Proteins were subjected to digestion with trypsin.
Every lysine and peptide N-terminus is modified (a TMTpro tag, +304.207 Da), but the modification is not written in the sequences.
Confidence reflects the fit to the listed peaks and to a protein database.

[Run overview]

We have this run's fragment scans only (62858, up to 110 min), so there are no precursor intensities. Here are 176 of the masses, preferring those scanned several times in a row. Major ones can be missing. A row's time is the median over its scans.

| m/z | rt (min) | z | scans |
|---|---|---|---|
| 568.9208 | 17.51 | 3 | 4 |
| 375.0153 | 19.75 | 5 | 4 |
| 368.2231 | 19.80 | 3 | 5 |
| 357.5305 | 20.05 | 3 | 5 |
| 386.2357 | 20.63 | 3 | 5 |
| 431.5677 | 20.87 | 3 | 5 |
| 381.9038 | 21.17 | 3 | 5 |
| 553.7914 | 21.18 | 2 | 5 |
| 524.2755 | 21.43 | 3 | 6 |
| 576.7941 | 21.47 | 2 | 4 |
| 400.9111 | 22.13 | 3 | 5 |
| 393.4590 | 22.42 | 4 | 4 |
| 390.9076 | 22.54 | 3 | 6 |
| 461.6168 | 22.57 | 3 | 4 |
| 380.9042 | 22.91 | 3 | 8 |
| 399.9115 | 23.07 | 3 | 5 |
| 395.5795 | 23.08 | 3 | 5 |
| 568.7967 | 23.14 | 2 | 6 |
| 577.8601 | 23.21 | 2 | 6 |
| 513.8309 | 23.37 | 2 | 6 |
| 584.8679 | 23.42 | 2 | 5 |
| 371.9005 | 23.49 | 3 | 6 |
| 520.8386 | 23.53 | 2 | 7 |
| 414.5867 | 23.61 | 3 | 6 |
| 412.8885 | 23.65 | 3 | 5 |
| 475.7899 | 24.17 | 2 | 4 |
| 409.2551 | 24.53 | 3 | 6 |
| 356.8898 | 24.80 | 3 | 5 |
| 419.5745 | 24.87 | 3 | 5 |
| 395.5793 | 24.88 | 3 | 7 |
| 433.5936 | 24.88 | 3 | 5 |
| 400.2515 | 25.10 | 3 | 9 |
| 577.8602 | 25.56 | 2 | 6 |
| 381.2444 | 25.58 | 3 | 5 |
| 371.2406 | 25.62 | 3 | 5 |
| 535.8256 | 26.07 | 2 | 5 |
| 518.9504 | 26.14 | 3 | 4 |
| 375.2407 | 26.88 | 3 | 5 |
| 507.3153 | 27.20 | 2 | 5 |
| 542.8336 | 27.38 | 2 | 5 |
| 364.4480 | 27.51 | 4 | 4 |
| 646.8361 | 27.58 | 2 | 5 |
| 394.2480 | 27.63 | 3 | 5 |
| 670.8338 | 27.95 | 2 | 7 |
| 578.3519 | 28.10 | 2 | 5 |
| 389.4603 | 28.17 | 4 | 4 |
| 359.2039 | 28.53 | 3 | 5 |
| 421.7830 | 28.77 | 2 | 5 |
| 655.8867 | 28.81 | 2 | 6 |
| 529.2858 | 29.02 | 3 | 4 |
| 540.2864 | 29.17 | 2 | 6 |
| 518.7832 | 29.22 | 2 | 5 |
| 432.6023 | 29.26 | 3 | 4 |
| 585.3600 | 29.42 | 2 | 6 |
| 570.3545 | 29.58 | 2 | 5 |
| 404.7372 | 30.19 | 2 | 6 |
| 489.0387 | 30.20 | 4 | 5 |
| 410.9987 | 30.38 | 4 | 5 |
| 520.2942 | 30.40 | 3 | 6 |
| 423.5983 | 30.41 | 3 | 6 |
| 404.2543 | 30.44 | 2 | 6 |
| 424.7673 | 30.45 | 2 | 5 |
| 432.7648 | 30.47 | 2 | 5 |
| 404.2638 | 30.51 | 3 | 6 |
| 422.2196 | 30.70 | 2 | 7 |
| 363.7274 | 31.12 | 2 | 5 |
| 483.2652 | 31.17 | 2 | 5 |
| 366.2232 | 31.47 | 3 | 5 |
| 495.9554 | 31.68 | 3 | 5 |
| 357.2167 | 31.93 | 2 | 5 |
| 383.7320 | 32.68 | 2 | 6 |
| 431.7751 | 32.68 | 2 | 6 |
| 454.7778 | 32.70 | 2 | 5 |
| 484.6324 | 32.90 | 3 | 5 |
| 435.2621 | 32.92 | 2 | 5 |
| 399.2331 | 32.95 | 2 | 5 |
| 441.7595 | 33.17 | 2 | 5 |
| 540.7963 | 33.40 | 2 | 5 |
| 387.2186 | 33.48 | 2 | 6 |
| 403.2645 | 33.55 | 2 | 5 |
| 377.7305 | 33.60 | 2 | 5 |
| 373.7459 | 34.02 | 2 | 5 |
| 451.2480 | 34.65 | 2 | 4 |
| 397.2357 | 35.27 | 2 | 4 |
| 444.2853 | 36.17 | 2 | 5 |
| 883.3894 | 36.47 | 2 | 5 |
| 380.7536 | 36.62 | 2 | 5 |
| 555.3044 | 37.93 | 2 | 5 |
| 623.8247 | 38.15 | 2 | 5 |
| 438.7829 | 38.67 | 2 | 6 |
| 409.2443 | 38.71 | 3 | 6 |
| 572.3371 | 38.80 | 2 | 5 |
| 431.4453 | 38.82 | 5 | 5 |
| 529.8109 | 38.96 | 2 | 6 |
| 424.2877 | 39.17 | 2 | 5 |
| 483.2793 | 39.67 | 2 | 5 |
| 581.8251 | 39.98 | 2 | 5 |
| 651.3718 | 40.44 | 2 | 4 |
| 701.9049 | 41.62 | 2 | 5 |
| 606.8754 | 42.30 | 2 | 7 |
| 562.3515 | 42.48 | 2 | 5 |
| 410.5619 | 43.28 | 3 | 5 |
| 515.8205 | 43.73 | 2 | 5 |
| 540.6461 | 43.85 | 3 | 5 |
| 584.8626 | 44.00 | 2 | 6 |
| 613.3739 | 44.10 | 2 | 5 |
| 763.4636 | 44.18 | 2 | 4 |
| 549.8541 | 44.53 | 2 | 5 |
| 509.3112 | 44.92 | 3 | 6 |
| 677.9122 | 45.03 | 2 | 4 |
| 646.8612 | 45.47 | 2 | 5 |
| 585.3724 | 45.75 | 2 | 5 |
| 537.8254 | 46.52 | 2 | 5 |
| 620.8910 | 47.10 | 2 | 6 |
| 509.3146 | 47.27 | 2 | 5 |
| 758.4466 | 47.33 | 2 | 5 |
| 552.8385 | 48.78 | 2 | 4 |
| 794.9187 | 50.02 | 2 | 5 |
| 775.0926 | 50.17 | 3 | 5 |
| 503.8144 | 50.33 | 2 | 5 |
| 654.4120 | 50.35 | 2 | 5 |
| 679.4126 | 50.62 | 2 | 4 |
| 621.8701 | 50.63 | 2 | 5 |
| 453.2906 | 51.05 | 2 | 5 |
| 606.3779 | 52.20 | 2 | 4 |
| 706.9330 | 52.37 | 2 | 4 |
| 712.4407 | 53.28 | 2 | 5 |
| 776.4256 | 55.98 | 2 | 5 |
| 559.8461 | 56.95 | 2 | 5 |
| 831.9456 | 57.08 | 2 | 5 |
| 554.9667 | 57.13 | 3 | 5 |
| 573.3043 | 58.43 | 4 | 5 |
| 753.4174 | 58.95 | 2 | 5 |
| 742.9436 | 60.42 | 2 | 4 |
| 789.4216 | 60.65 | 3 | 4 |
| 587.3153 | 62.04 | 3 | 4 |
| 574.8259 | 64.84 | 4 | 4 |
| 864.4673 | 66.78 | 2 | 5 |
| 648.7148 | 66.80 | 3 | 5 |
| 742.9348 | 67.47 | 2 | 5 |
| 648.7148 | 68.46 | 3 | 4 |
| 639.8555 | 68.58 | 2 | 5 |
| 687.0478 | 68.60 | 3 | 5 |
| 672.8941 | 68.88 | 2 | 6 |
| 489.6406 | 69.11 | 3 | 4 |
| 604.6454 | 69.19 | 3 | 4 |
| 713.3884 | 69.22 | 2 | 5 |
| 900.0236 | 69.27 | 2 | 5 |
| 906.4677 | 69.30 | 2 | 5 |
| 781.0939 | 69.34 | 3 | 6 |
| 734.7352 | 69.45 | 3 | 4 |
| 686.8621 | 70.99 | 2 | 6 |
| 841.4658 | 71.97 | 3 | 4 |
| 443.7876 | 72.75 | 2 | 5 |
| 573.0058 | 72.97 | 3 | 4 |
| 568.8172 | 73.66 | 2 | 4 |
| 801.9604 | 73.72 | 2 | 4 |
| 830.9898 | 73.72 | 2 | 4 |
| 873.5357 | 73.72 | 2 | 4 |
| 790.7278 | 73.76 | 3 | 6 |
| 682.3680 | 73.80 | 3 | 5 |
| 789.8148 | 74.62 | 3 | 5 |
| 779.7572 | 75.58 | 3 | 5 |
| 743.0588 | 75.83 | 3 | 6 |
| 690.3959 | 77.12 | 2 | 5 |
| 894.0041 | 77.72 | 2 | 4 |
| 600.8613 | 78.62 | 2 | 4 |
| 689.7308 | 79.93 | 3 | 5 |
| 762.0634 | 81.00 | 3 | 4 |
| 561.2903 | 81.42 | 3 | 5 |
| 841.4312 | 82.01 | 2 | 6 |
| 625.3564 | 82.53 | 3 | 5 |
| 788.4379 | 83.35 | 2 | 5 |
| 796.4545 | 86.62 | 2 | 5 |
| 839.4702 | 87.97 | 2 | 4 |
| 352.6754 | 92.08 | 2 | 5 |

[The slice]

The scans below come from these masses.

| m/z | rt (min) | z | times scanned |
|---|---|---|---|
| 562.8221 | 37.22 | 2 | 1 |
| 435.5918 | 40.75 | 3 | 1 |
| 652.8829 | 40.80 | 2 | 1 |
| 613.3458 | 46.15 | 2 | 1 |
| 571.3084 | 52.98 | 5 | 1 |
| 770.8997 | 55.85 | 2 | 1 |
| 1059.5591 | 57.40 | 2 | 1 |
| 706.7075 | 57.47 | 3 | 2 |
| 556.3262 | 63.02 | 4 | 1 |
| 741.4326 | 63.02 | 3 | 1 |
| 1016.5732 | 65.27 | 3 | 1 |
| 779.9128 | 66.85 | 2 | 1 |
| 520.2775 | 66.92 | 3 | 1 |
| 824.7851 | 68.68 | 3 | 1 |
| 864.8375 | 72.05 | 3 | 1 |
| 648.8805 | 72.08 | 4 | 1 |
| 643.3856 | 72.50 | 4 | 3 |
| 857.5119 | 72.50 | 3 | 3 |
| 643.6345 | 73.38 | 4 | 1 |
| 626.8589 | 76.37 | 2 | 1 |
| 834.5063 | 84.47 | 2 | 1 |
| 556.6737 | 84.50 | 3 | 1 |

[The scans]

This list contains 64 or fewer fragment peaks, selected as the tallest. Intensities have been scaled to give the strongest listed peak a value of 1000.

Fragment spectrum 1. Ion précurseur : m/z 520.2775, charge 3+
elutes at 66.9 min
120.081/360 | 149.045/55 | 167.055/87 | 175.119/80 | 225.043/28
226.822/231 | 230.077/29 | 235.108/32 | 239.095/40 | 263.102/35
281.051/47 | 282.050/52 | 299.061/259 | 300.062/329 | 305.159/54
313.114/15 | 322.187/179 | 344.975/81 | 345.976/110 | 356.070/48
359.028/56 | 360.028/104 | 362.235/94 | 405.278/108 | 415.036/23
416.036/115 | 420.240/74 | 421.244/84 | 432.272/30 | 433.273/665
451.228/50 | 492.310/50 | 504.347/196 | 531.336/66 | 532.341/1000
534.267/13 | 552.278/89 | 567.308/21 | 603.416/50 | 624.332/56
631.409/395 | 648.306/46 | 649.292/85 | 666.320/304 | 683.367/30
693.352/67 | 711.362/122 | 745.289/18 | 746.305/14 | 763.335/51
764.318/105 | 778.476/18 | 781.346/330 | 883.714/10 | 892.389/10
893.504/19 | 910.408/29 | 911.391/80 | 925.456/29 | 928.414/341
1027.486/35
Peak identities:
ion	m/z
y1	175.119
y2	322.187
y3	451.228
y4	552.278
y5	666.320
y6	781.346
y7	928.414
y8	1027.486
b1	362.235
b2	433.273
b3	532.341
b4	631.409
b5	778.476
b6	893.504
y2-NH3	305.159
y4-H2O	534.267
y5-H2O	648.306
y5-NH3	649.292
y6-H2O	763.335
y6-NH3	764.318
y7-H2O	910.408
y7-NH3	911.391
a2	405.278
a3	504.347
a4	603.416
int. DN	230.077
int. FD-CO	235.108
int. FD	263.102
imm. F	120.081
Sequence: GAVVFDNTEFR (99%)

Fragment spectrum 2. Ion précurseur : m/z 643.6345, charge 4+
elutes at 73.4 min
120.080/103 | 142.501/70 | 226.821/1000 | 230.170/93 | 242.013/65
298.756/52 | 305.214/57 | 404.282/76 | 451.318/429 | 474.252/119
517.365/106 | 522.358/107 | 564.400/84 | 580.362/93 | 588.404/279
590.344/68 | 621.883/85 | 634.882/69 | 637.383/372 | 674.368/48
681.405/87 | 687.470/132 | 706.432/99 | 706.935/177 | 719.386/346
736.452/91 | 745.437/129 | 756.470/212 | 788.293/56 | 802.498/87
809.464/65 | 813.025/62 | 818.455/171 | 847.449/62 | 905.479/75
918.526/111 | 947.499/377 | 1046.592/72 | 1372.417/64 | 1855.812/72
Peak identities:
ion	m/z
y1	451.318
y2	580.362
y3	681.405
y5 2+	621.883
y7 2+	706.935
y8 2+	756.470
b1	404.282
b3	590.344
b4	719.386
b5	818.455
b6	947.499
whole tag	305.214
Sequence: VGEEVEIVGIKETQ[Deamidated]K (99%)

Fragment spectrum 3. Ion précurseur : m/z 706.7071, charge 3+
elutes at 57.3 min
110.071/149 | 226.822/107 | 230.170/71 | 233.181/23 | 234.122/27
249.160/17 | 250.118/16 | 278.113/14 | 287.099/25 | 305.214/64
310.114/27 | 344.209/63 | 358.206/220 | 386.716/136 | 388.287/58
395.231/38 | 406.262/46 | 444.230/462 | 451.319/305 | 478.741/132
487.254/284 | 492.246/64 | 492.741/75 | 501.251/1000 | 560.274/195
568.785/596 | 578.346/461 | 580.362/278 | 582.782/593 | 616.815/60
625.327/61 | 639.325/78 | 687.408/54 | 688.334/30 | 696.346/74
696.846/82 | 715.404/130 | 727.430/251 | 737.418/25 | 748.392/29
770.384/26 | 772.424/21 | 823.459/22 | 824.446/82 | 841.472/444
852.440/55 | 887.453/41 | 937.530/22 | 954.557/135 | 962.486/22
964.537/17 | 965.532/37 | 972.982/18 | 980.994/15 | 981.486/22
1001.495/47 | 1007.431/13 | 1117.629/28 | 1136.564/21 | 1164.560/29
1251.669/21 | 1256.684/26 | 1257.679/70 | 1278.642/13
Peak identities:
ion	m/z
y1	451.319
y2	580.362
y3	727.430
y4	841.472
y5	954.557
y6	1117.629
b1	406.262
b3	578.346
b4	715.404
b4 2+	358.206
b5	772.424
b5 2+	386.716
b6	887.453
b6 2+	444.230
b7	1001.495
b7 2+	501.251
b8	1164.560
b8 2+	582.782
b9 2+	639.325
b10 2+	696.346
y4-H2O	823.459
y4-NH3	824.446
y5-NH3	937.530
b7-H2O 2+	492.246
b7-NH3 2+	492.741
a4	687.408
a8	1136.564
int. NY-CO	250.118
int. NY	278.113
int. GDN	287.099
int. HGD	310.114
imm. H	110.071
whole tag	305.214
b10 2+ isotope	696.846
Sequence: TTAHGDNYINFEK (99%)

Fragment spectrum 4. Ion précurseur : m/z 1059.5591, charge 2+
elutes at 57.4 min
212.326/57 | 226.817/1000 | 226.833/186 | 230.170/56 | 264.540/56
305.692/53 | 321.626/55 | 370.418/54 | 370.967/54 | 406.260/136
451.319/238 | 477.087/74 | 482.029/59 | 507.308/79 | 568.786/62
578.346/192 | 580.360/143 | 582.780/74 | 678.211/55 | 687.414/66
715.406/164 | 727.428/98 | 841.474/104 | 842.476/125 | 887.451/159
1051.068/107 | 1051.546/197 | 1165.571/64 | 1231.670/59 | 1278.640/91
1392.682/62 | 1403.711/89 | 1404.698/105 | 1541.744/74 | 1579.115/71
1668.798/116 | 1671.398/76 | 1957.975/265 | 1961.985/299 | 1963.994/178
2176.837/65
The same neutral mass as scan 3, in a different charge state and at about the same time. Recurring here: that scan's b3, b4, b6, b8 2+, y1, y2, y3 and y4.
Peak identities:
ion	m/z
y1	451.319
y2	580.360
y3	727.428
y4	841.474
y7	1231.670
y9	1403.711
b1	406.260
b2	507.308
b3	578.346
b4	715.406
b6	887.451
b8 2+	582.780
Sequence: TTAHGDNYINFEK (99%)

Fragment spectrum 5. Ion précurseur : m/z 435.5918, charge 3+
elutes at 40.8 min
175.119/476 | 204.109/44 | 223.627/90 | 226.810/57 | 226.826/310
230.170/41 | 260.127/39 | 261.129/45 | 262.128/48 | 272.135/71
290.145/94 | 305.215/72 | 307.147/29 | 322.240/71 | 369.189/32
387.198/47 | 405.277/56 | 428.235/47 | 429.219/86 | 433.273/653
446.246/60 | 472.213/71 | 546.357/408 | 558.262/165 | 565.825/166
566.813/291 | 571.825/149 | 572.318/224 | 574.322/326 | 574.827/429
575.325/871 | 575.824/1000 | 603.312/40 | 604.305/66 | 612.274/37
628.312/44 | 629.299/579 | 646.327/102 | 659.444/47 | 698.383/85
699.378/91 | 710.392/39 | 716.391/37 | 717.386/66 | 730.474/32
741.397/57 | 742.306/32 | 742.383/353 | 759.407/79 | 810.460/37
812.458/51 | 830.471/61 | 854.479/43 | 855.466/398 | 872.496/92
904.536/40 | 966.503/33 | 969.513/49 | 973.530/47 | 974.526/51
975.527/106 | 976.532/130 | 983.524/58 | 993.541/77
Peak identities:
ion	m/z
y1	175.119
y2	290.145
y3	446.246
y3 2+	223.627
y5	646.327
y6	759.407
y7	872.496
b1	433.273
b2	546.357
b3	659.444
b4	730.474
b7 2+	565.825
y2-H2O	272.135
y3-H2O	428.235
y3-NH3	429.219
y4-NH3	558.262
y5-H2O	628.312
y5-NH3	629.299
y6-H2O	741.397
y6-NH3	742.383
y7-H2O	854.479
y7-NH3	855.466
a1	405.277
int. AERD	472.213
whole tag	305.215
Sequence: QLLAERDR (99%)

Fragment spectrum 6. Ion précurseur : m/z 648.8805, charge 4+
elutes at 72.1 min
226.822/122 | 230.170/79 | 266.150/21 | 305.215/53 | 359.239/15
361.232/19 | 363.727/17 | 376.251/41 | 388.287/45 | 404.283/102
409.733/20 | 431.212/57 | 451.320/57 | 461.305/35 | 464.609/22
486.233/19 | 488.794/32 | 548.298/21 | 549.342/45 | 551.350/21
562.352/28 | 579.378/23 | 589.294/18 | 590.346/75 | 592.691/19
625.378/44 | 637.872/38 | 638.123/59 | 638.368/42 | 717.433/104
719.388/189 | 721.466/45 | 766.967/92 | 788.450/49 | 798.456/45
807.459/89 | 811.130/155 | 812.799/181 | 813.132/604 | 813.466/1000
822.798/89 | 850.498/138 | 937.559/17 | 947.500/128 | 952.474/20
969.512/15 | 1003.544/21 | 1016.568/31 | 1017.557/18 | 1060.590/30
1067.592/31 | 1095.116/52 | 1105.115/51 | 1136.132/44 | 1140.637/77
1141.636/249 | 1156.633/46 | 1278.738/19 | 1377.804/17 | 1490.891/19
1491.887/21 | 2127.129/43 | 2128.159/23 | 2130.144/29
Relative to scan 2, the neutral mass is about 20.98 Da heavier. Recurring here: that scan's b1, b3, b4, b6 and y1. Shifted by that mass, divided by the ion's charge: that scan's y7 2+ to 717.433, y8 2+ to 766.967.
Peak identities:
ion	m/z
y1	451.320
y2	579.378
y7 2+	717.433
y8 2+	766.967
y9 3+	549.342
y11 2+	937.559
y11 3+	625.378
y14 2+	1095.116
b1	404.283
b2	461.305
b3	590.346
b4	719.388
b6	947.500
b7	1060.590
b8-H2O	1141.636
a3	562.352
whole tag	305.215
Sequence: VGEEVEIVGIKETQK with a sodium ion in place of a proton (+21.982 Da); the site is not settled (90%)

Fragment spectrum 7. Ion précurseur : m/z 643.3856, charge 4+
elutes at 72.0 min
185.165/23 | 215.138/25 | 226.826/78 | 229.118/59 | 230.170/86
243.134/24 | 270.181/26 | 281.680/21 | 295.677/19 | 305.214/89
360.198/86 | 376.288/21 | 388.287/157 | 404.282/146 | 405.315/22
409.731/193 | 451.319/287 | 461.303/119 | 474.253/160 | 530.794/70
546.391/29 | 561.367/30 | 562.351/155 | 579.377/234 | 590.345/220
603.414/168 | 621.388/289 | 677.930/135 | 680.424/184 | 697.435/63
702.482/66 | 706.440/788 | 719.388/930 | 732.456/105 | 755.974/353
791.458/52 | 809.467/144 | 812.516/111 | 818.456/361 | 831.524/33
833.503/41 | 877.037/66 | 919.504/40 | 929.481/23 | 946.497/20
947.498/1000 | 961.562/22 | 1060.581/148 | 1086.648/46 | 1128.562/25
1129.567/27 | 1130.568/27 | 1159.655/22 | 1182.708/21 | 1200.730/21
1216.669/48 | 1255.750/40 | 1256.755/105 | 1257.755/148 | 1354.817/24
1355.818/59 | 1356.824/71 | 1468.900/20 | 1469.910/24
Against scan 2, this peptide measures about 1.00 Da lighter. Recurring here: scan 2's b1, b3, b4, b5, b6 and y1. Moved by the same mass, divided by the ion's charge: scan 2's y2 to 579.377, y3 to 680.424, y5 2+ to 621.388, y7 2+ to 706.440, y8 2+ to 755.974.
Peak identities:
ion	m/z
y1	451.319
y2	579.377
y3	680.424
y4	809.467
y5 2+	621.388
y6 2+	677.930
y7 2+	706.440
y8 2+	755.974
y9 2+	812.516
y10 2+	877.037
b1	404.282
b2	461.303
b3	590.345
b4	719.388
b5	818.456
b6	947.498
b7	1060.581
b8	1159.655
b9	1216.669
y2-H2O	561.367
y2-NH3 2+	281.680
y4-H2O	791.458
y7-H2O 2+	697.435
b6-H2O	929.481
a1	376.288
a3	562.351
a6	919.504
int. EI-CO	215.138
int. EV	229.118
int. EI	243.134
int. IVG	270.181
int. IK	546.391
int. GIK	603.414
int. VGIK	702.482
int. GIKE	732.456
whole tag	305.214
Sequence: VGEEVEIVGIKETQK (99%)

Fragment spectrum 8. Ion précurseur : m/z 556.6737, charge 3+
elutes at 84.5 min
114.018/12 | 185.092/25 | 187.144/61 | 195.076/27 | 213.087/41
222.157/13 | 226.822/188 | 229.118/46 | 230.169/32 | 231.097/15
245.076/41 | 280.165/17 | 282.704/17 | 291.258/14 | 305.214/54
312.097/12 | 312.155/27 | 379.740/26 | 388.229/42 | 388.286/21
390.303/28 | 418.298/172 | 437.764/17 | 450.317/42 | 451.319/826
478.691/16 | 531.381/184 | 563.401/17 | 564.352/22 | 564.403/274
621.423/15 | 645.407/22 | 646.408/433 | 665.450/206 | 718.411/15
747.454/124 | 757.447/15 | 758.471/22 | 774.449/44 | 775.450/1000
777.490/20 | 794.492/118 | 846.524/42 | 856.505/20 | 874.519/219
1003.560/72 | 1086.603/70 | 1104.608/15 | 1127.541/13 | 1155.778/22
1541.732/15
Peak identities:
ion	m/z
y1	451.319
y2	564.403
y2 2+	282.704
y3	665.450
y4	794.492
b1	418.298
b2	531.381
b3	646.408
b4	775.450
b5	874.519
b6	1003.560
b7	1104.608
b4-H2O	757.447
b5-H2O	856.505
b7-H2O	1086.603
a1	390.303
a4	747.454
a5	846.524
int. ET-H2O	213.087
int. LD	229.118
int. ET	231.097
int. DE	245.076
whole tag	305.214
Sequence: LLDEVETLK (99%)

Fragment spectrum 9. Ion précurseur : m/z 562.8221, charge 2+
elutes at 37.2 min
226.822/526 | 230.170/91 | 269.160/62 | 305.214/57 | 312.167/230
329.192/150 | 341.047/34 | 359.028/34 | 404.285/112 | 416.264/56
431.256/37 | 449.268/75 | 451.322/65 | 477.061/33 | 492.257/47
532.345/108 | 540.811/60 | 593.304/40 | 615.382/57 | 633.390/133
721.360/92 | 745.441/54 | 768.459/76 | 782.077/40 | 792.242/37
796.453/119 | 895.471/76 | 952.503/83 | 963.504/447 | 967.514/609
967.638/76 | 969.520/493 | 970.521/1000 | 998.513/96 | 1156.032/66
Peak identities:
ion	m/z
y3	329.192
y4	492.257
y5	593.304
y6	721.360
b1	404.285
b2	532.345
b3	633.390
b4	796.453
y3-NH3	312.167
b3-H2O	615.382
a4	768.459
whole tag	305.214
Sequence: VQTYPGR (98%)

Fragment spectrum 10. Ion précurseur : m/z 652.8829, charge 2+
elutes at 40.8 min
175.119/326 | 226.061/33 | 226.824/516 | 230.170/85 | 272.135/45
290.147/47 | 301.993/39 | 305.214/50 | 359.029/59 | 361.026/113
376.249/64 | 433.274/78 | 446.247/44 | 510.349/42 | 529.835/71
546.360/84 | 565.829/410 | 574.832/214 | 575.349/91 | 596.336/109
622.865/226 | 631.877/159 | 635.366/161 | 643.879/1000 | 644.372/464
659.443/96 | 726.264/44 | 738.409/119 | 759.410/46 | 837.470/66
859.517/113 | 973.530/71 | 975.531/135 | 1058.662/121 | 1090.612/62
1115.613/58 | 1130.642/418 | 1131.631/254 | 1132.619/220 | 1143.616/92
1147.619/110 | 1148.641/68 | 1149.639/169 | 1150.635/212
Same neutral mass as scan 5, at another charge and at about the same time. Recurring here: that scan's b1, b2, b3, b7 2+, y1, y2, y3 and y6.
Peak identities:
ion	m/z
y1	175.119
y2	290.147
y3	446.247
y6	759.410
b1	433.274
b2	546.360
b3	659.443
b5	859.517
b7	1130.642
b7 2+	565.829
y2-H2O	272.135
precursor-H2O 2+	643.879
precursor-NH3 2+	644.372
whole tag	305.214
Sequence: QLLAERDR (95%)

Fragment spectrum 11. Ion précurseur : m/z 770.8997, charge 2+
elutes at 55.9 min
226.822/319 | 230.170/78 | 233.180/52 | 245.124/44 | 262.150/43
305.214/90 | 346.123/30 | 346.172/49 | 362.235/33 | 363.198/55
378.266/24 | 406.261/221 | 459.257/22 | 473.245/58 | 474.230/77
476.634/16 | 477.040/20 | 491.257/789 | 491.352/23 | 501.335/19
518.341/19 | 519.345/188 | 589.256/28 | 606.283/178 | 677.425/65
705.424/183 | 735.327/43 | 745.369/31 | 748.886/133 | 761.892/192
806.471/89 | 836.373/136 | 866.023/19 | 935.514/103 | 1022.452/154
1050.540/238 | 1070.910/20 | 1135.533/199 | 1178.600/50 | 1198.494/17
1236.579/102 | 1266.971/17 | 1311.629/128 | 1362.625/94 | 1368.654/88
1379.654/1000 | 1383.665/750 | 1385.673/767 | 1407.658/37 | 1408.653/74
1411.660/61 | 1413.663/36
Peak identities:
ion	m/z
y2	262.150
y3	363.198
y4	491.257
y5	606.283
y6	735.327
y7	836.373
y8	1022.452
y9	1135.533
b1	406.261
b2	519.345
b3	705.424
b4	806.471
b5	935.514
b6	1050.540
b7	1178.600
y2-NH3	245.124
y3-NH3	346.172
y4-H2O	473.245
y4-NH3	474.230
y5-NH3	589.256
b2-H2O	501.335
a1	378.266
a2	491.352
a3	677.425
precursor-H2O 2+	761.892
int. TED	346.123
whole tag	305.214
Sequence: TLWTEDQTSR (99%)

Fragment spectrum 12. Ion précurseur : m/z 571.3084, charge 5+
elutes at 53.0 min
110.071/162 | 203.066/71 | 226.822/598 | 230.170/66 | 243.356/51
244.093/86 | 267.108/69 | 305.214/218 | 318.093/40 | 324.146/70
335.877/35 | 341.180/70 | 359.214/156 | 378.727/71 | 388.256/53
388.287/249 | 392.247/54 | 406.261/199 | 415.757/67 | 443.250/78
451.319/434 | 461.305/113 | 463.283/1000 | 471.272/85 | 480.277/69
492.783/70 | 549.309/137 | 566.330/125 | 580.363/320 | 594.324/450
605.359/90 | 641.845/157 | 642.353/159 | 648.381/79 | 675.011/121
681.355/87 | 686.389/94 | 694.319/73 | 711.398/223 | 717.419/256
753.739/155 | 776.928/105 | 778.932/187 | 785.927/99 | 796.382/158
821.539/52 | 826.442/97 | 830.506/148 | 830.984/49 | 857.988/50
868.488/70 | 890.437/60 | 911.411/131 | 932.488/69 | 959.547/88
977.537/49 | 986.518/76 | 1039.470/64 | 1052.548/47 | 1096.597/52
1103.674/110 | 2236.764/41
Peak identities:
ion	m/z
y1	451.319
y2	580.363
y3	717.419
y3 2+	359.214
y4	830.506
y4 2+	415.757
y5	959.547
y5 2+	480.277
y6	1096.597
y7 2+	641.845
y8 2+	857.988
y9 3+	605.359
y11 3+	686.389
y13 3+	753.739
b1	406.261
b2	463.283
b3	594.324
b4	681.355
b5	796.382
b6	911.411
b7	1039.470
b9 2+	785.927
b12 3+	675.011
y5-H2O 2+	471.272
b9-H2O 2+	776.928
a3	566.330
int. SD	203.066
int. DQ	244.093
int. HE	267.108
int. SDD	318.093
int. WH	324.146
imm. H	110.071
whole tag	305.214
Sequence: TGMSDDQVKWHELHEK (99%)

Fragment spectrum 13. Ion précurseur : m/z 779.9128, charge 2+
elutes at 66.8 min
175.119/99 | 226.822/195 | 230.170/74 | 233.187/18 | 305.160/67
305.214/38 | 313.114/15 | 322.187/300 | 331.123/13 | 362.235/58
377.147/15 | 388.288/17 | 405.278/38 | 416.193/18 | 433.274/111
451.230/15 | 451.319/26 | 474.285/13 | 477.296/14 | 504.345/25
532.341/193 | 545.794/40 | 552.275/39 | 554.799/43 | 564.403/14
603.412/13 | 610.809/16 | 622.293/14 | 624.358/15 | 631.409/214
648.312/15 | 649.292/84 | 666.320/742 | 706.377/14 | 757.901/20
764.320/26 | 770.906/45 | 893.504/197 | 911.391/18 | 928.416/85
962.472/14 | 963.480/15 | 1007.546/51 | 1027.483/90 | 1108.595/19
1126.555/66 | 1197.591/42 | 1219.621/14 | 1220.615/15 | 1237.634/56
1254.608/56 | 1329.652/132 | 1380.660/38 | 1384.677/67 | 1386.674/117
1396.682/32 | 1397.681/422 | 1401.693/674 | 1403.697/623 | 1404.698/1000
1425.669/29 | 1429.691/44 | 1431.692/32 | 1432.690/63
The same neutral mass as scan 1, in a different charge state and at about the same time. The peaks in common include that scan's b6, y1, y2, y3, y4, y5, y7 and y8.
Peak identities:
ion	m/z
y1	175.119
y2	322.187
y3	451.230
y4	552.275
y5	666.320
y7	928.416
y8	1027.483
y9	1126.555
y10	1197.591
b1	362.235
b2	433.274
b3	532.341
b4	631.409
b6	893.504
b7	1007.546
b8	1108.595
b9	1237.634
y2-NH3	305.160
y5-H2O	648.312
y5-NH3	649.292
y6-NH3	764.320
y7-NH3	911.391
b9-H2O	1219.621
b9-NH3	1220.615
a2	405.278
a3	504.345
a4	603.412
precursor-H2O 2+	770.906
int. DNT-H2O	313.114
int. DNT	331.123
int. FDN	377.147
whole tag	305.214
Sequence: GAVVFDNTEFR (99%)

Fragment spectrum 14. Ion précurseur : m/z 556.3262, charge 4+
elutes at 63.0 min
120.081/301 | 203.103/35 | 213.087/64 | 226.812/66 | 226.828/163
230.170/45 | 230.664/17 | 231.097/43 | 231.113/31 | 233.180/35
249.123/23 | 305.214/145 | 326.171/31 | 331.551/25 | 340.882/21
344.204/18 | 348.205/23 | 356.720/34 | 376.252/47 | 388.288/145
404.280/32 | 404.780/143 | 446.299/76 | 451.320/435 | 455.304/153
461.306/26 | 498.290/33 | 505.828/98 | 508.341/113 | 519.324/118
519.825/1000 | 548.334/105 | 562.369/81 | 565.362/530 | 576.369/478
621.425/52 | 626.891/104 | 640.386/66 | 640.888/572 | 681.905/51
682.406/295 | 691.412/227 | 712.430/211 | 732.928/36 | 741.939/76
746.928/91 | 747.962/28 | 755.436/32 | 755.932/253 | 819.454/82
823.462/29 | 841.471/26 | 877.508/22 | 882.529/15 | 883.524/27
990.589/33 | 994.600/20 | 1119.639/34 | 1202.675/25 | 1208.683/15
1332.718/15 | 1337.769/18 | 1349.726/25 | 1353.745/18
Peak identities:
ion	m/z
y1	451.320
y2	565.362
y3	712.430
y3 2+	356.720
y4	841.471
b1	376.252
b2 2+	404.780
b3 2+	455.304
b4 2+	519.825
b5 2+	576.369
b6 2+	640.888
b7 2+	691.412
b8 2+	755.932
y2-NH3	548.334
y3-NH3 2+	348.205
y4-H2O	823.462
b3-H2O 2+	446.299
b7-H2O 2+	682.406
b8-H2O 2+	746.928
int. TE-CO	203.103
int. TE-H2O	213.087
int. TE	231.097
imm. F	120.081
whole tag	305.214
Sequence: AKTELETEFNK (99%)

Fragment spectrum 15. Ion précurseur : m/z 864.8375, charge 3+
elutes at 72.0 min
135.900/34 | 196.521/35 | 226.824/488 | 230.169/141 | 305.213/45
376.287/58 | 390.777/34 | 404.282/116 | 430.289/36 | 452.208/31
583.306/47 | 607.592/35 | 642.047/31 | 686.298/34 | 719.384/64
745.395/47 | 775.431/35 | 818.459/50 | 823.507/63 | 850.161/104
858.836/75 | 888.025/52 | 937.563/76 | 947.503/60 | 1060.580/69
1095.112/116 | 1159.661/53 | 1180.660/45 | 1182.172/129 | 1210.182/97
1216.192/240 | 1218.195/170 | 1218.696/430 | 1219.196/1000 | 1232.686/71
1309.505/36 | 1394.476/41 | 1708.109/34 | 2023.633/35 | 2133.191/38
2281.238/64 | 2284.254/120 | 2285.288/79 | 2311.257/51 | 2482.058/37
Peak identities:
ion	m/z
y9 2+	823.507
y10 2+	888.025
y11 2+	937.563
y14 2+	1095.112
b1	404.282
b4	719.384
b5	818.459
b6	947.503
b7	1060.580
b8	1159.661
a1	376.287
precursor-H2O 3+	858.836
whole tag	305.213
Sequence: VGEEVEIVGIKETQK, carrying a sodium ion in place of a proton (+21.982 Da) at an undetermined site (40%)

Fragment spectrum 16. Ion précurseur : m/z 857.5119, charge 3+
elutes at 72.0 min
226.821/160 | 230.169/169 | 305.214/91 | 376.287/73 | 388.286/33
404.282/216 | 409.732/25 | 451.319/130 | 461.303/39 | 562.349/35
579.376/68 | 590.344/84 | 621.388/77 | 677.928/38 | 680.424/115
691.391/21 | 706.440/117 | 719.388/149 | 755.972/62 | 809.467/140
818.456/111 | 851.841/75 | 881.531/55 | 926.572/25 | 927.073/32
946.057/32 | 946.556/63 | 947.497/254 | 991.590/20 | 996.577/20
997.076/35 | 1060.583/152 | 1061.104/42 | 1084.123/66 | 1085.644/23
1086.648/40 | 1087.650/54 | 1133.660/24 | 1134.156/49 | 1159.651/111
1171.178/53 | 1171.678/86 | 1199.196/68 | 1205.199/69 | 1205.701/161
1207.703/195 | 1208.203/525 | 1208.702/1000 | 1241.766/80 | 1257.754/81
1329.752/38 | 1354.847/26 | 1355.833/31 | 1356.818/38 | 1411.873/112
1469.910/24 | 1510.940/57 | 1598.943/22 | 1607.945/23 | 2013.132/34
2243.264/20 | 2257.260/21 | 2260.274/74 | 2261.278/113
The same neutral mass as scan 7, in a different charge state and at about the same time. Shared peaks include that scan's y1, y2, y3, y4, y5 2+, y6 2+, y7 2+ and y8 2+.
Peak identities:
ion	m/z
y1	451.319
y2	579.376
y3	680.424
y4	809.467
y5	1241.766
y5 2+	621.388
y6	1354.847
y6 2+	677.928
y7	1411.873
y7 2+	706.440
y8	1510.940
y8 2+	755.972
y11 2+	926.572
y14 2+	1084.123
b1	404.282
b2	461.303
b3	590.344
b4	719.388
b5	818.456
b6	947.497
b7	1060.583
b8	1159.651
b10	1329.752
b11 2+	881.531
b12 2+	946.057
b13 2+	996.577
a1	376.287
a3	562.349
a4	691.391
precursor-NH3 3+	851.841
whole tag	305.214
y11 2+ isotope	927.073
b12 2+ isotope	946.556
b13 2+ isotope	997.076
Sequence: VGEEVEIVGIKETQK (99%)

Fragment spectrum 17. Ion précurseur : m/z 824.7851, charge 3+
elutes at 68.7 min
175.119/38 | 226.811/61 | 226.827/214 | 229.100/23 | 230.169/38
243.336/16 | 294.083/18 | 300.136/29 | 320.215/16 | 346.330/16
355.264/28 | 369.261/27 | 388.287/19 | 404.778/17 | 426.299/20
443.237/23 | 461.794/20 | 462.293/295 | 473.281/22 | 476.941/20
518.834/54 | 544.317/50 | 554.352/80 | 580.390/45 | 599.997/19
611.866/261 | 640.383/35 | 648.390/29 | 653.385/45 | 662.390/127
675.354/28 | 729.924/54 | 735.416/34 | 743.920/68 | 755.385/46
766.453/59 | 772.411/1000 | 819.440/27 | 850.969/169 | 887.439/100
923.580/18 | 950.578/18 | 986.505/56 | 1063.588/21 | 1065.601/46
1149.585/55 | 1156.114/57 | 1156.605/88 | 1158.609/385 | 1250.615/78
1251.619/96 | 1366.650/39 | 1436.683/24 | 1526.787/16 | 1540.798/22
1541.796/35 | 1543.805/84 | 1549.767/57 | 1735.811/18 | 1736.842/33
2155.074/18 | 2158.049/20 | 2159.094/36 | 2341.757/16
Peak identities:
ion	m/z
y1	175.119
y4	473.281
y5	544.317
y6	675.354
y7	772.411
y8	887.439
y9	986.505
y11	1250.615
y13	1436.683
y14	1549.767
y16	1735.811
b1 2+	369.261
b2 2+	404.778
b3	923.580
b3 2+	462.293
b4 2+	518.834
b5 2+	554.352
b6 2+	611.866
b7 2+	662.390
b8 2+	743.920
b10 2+	850.969
y7-NH3	755.385
b7-H2O 2+	653.385
int. PM	229.100
int. PMA	300.136
y11 isotope	1251.619
Sequence: KADLADTYVDPMAAQVR (99%)

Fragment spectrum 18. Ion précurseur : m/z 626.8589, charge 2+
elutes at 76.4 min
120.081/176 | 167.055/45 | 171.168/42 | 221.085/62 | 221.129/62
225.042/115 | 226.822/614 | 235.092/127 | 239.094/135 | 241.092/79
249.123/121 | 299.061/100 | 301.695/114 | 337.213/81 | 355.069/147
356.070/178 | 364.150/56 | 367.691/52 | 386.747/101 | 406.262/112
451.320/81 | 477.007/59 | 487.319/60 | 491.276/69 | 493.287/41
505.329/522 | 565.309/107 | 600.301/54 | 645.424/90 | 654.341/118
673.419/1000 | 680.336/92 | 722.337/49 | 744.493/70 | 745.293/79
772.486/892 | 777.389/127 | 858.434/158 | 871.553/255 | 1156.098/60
Peak identities:
ion	m/z
y2	235.092
b1	406.262
b2	505.329
b4	673.419
b5	772.486
b6	871.553
y3-H2O	364.150
b2-H2O	487.319
a4	645.424
a5	744.493
int. FT-CO	221.129
int. FT	249.123
imm. F	120.081
Sequence: TVPAVVFTD (99%)

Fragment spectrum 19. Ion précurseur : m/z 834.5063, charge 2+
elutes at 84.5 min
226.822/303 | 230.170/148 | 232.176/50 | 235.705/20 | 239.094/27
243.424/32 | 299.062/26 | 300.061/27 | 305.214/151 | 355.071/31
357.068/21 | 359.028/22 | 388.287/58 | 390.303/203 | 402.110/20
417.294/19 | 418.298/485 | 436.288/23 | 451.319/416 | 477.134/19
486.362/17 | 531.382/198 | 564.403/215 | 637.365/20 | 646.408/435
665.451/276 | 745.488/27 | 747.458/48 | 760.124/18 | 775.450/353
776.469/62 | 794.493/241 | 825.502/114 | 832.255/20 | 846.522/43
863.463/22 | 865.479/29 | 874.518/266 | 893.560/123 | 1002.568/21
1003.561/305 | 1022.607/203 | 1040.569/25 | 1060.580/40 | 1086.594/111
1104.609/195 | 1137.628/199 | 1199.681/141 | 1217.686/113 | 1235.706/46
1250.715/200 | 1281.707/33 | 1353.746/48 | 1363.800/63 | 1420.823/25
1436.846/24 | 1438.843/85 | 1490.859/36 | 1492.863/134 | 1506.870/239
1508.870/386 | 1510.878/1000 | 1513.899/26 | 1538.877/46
Same neutral mass as scan 8, at another charge and at about the same time. Shared peaks include scan 8's b4, b5, b6, b7, y1, y2, y3 and y4.
Peak identities:
ion	m/z
y1	451.319
y2	564.403
y3	665.451
y4	794.493
y5	893.560
y6	1022.607
y7	1137.628
y8	1250.715
b1	418.298
b2	531.382
b3	646.408
b4	775.450
b5	874.518
b6	1003.561
b7	1104.609
b8	1217.686
b7-H2O	1086.594
b8-H2O	1199.681
a1	390.303
a4	747.458
a5	846.522
precursor-H2O 2+	825.502
whole tag	305.214
Sequence: LLDEVETLK (99%)

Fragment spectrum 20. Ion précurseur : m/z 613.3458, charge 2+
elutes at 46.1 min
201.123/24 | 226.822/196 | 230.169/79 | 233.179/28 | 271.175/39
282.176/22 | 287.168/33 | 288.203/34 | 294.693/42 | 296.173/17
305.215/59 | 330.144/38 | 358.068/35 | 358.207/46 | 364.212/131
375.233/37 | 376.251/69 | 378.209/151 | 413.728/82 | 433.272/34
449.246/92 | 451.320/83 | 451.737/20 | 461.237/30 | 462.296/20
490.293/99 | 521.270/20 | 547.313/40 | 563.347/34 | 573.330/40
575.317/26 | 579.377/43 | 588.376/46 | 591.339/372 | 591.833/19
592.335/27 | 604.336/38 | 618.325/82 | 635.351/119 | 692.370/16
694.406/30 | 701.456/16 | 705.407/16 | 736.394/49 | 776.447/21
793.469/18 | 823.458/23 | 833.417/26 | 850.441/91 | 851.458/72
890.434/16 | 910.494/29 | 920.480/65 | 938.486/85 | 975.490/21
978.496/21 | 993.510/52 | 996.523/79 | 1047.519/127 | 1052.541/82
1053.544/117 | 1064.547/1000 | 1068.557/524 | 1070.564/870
Peak identities:
ion	m/z
y2	288.203
y3	375.233
y5	635.351
y6	736.394
y7	850.441
b1	376.251
b2	490.293
b3	591.339
b5	851.458
b6	938.486
y2-NH3	271.175
y3-NH3	358.207
y4-NH3	521.270
y5-NH3	618.325
y7-NH3	833.417
b3-H2O	573.330
b6-H2O	920.480
a2	462.296
a3	563.347
a5	823.458
a6	910.494
precursor-H2O 2+	604.336
int. PYSL	461.237
whole tag	305.215
Sequence: ANTPYSLR (99%)

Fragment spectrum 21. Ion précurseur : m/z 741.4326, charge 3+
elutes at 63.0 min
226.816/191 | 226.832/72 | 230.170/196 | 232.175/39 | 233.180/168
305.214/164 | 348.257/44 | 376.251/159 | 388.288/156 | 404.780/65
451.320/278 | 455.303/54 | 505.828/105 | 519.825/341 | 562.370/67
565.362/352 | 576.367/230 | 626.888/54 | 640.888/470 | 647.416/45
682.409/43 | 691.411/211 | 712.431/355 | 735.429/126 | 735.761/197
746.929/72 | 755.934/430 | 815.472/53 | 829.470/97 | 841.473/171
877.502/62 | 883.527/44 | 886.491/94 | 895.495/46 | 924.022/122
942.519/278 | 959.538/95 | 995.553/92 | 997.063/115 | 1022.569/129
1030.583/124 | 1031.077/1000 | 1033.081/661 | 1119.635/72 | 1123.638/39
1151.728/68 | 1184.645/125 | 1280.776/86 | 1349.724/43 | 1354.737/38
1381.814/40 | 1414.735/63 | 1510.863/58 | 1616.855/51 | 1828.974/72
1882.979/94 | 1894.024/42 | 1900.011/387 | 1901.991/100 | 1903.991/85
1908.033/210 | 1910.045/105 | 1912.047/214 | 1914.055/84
The same neutral mass as scan 14, in a different charge state and at about the same time. Recurring here: scan 14's b5 2+, b6 2+, b7 2+, b8 2+, y1, y2, y3 and y4.
Peak identities:
ion	m/z
y1	451.320
y2	565.362
y3	712.431
y4	841.473
y5	942.519
y7	1184.645
y9	1414.735
y10 2+	924.022
b1	376.251
b2 2+	404.780
b3 2+	455.303
b4 2+	519.825
b5	1151.728
b5 2+	576.367
b6	1280.776
b6 2+	640.888
b7	1381.814
b7 2+	691.411
b8	1510.863
b8 2+	755.934
b9 2+	829.470
b10 2+	886.491
b7-H2O 2+	682.409
b8-H2O 2+	746.929
a1	348.257
precursor-H2O 3+	735.429
precursor-NH3 3+	735.761
whole tag	305.214
Sequence: AKTELETEFNK (99%)

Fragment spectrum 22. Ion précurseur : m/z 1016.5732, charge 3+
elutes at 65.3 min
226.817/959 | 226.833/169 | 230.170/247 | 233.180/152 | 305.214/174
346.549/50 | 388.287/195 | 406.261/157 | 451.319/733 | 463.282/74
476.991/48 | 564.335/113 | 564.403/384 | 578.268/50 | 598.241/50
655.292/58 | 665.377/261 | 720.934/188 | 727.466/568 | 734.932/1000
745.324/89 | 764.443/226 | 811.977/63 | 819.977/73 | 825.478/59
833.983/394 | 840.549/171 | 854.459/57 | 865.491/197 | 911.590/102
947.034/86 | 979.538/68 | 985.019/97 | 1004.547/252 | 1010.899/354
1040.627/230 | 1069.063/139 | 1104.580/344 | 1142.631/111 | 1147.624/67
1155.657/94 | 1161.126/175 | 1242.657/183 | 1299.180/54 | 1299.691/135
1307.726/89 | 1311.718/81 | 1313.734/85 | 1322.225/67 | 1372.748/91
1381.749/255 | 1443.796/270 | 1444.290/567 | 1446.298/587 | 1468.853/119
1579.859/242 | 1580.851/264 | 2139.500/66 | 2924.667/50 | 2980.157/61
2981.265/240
Peak identities:
ion	m/z
y1	451.319
y2	564.403
y3	727.466
y4	840.549
y5	911.590
y6	1040.627
y7	1155.657
y9	1381.749
y11	1579.859
y16 2+	1142.631
b1	406.261
b2	463.282
b3	564.335
b4	665.377
b5	764.443
b6	865.491
b8	979.538
b10	1468.853
b10 2+	734.932
b12 2+	833.983
b14 2+	947.034
b15 2+	1004.547
b16 2+	1069.063
b17 2+	1104.580
b18 2+	1161.126
b19 2+	1242.657
precursor-NH3 3+	1010.899
int. PEDEAI	655.292
whole tag	305.214
y11 isotope	1580.851
Sequence: TGTTVTGGGKPTPEDEAIYIK (99%)

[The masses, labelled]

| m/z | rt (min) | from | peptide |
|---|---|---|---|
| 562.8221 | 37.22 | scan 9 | VQTYPGR |
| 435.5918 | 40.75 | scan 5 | QLLAERDR |
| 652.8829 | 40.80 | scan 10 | QLLAERDR |
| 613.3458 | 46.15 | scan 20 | ANTPYSLR |
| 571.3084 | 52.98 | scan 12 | TGMSDDQVKWHELHEK |
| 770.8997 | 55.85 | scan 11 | TLWTEDQTSR |
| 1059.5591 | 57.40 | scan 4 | TTAHGDNYINFEK |
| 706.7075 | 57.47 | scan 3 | TTAHGDNYINFEK |
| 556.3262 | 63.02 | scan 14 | AKTELETEFNK |
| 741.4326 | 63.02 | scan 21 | AKTELETEFNK |
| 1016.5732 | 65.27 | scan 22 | TGTTVTGGGKPTPEDEAIYIK |
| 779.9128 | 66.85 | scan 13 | GAVVFDNTEFR |
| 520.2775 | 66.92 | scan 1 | GAVVFDNTEFR |
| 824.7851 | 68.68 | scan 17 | KADLADTYVDPMAAQVR |
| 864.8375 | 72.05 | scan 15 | VGEEVEIVGIKETQK with a sodium ion in place of a proton (+21.982 Da); the site is not settled (only a guess) |
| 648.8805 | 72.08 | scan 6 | VGEEVEIVGIKETQK plus a sodium ion in place of a proton (+21.982 Da), site not determined |
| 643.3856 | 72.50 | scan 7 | VGEEVEIVGIKETQK |
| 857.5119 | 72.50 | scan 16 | VGEEVEIVGIKETQK |
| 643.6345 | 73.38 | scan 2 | VGEEVEIVGIKETQ[Deamidated]K |
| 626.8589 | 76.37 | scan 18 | TVPAVVFTD |
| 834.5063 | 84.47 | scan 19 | LLDEVETLK |
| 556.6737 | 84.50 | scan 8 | LLDEVETLK |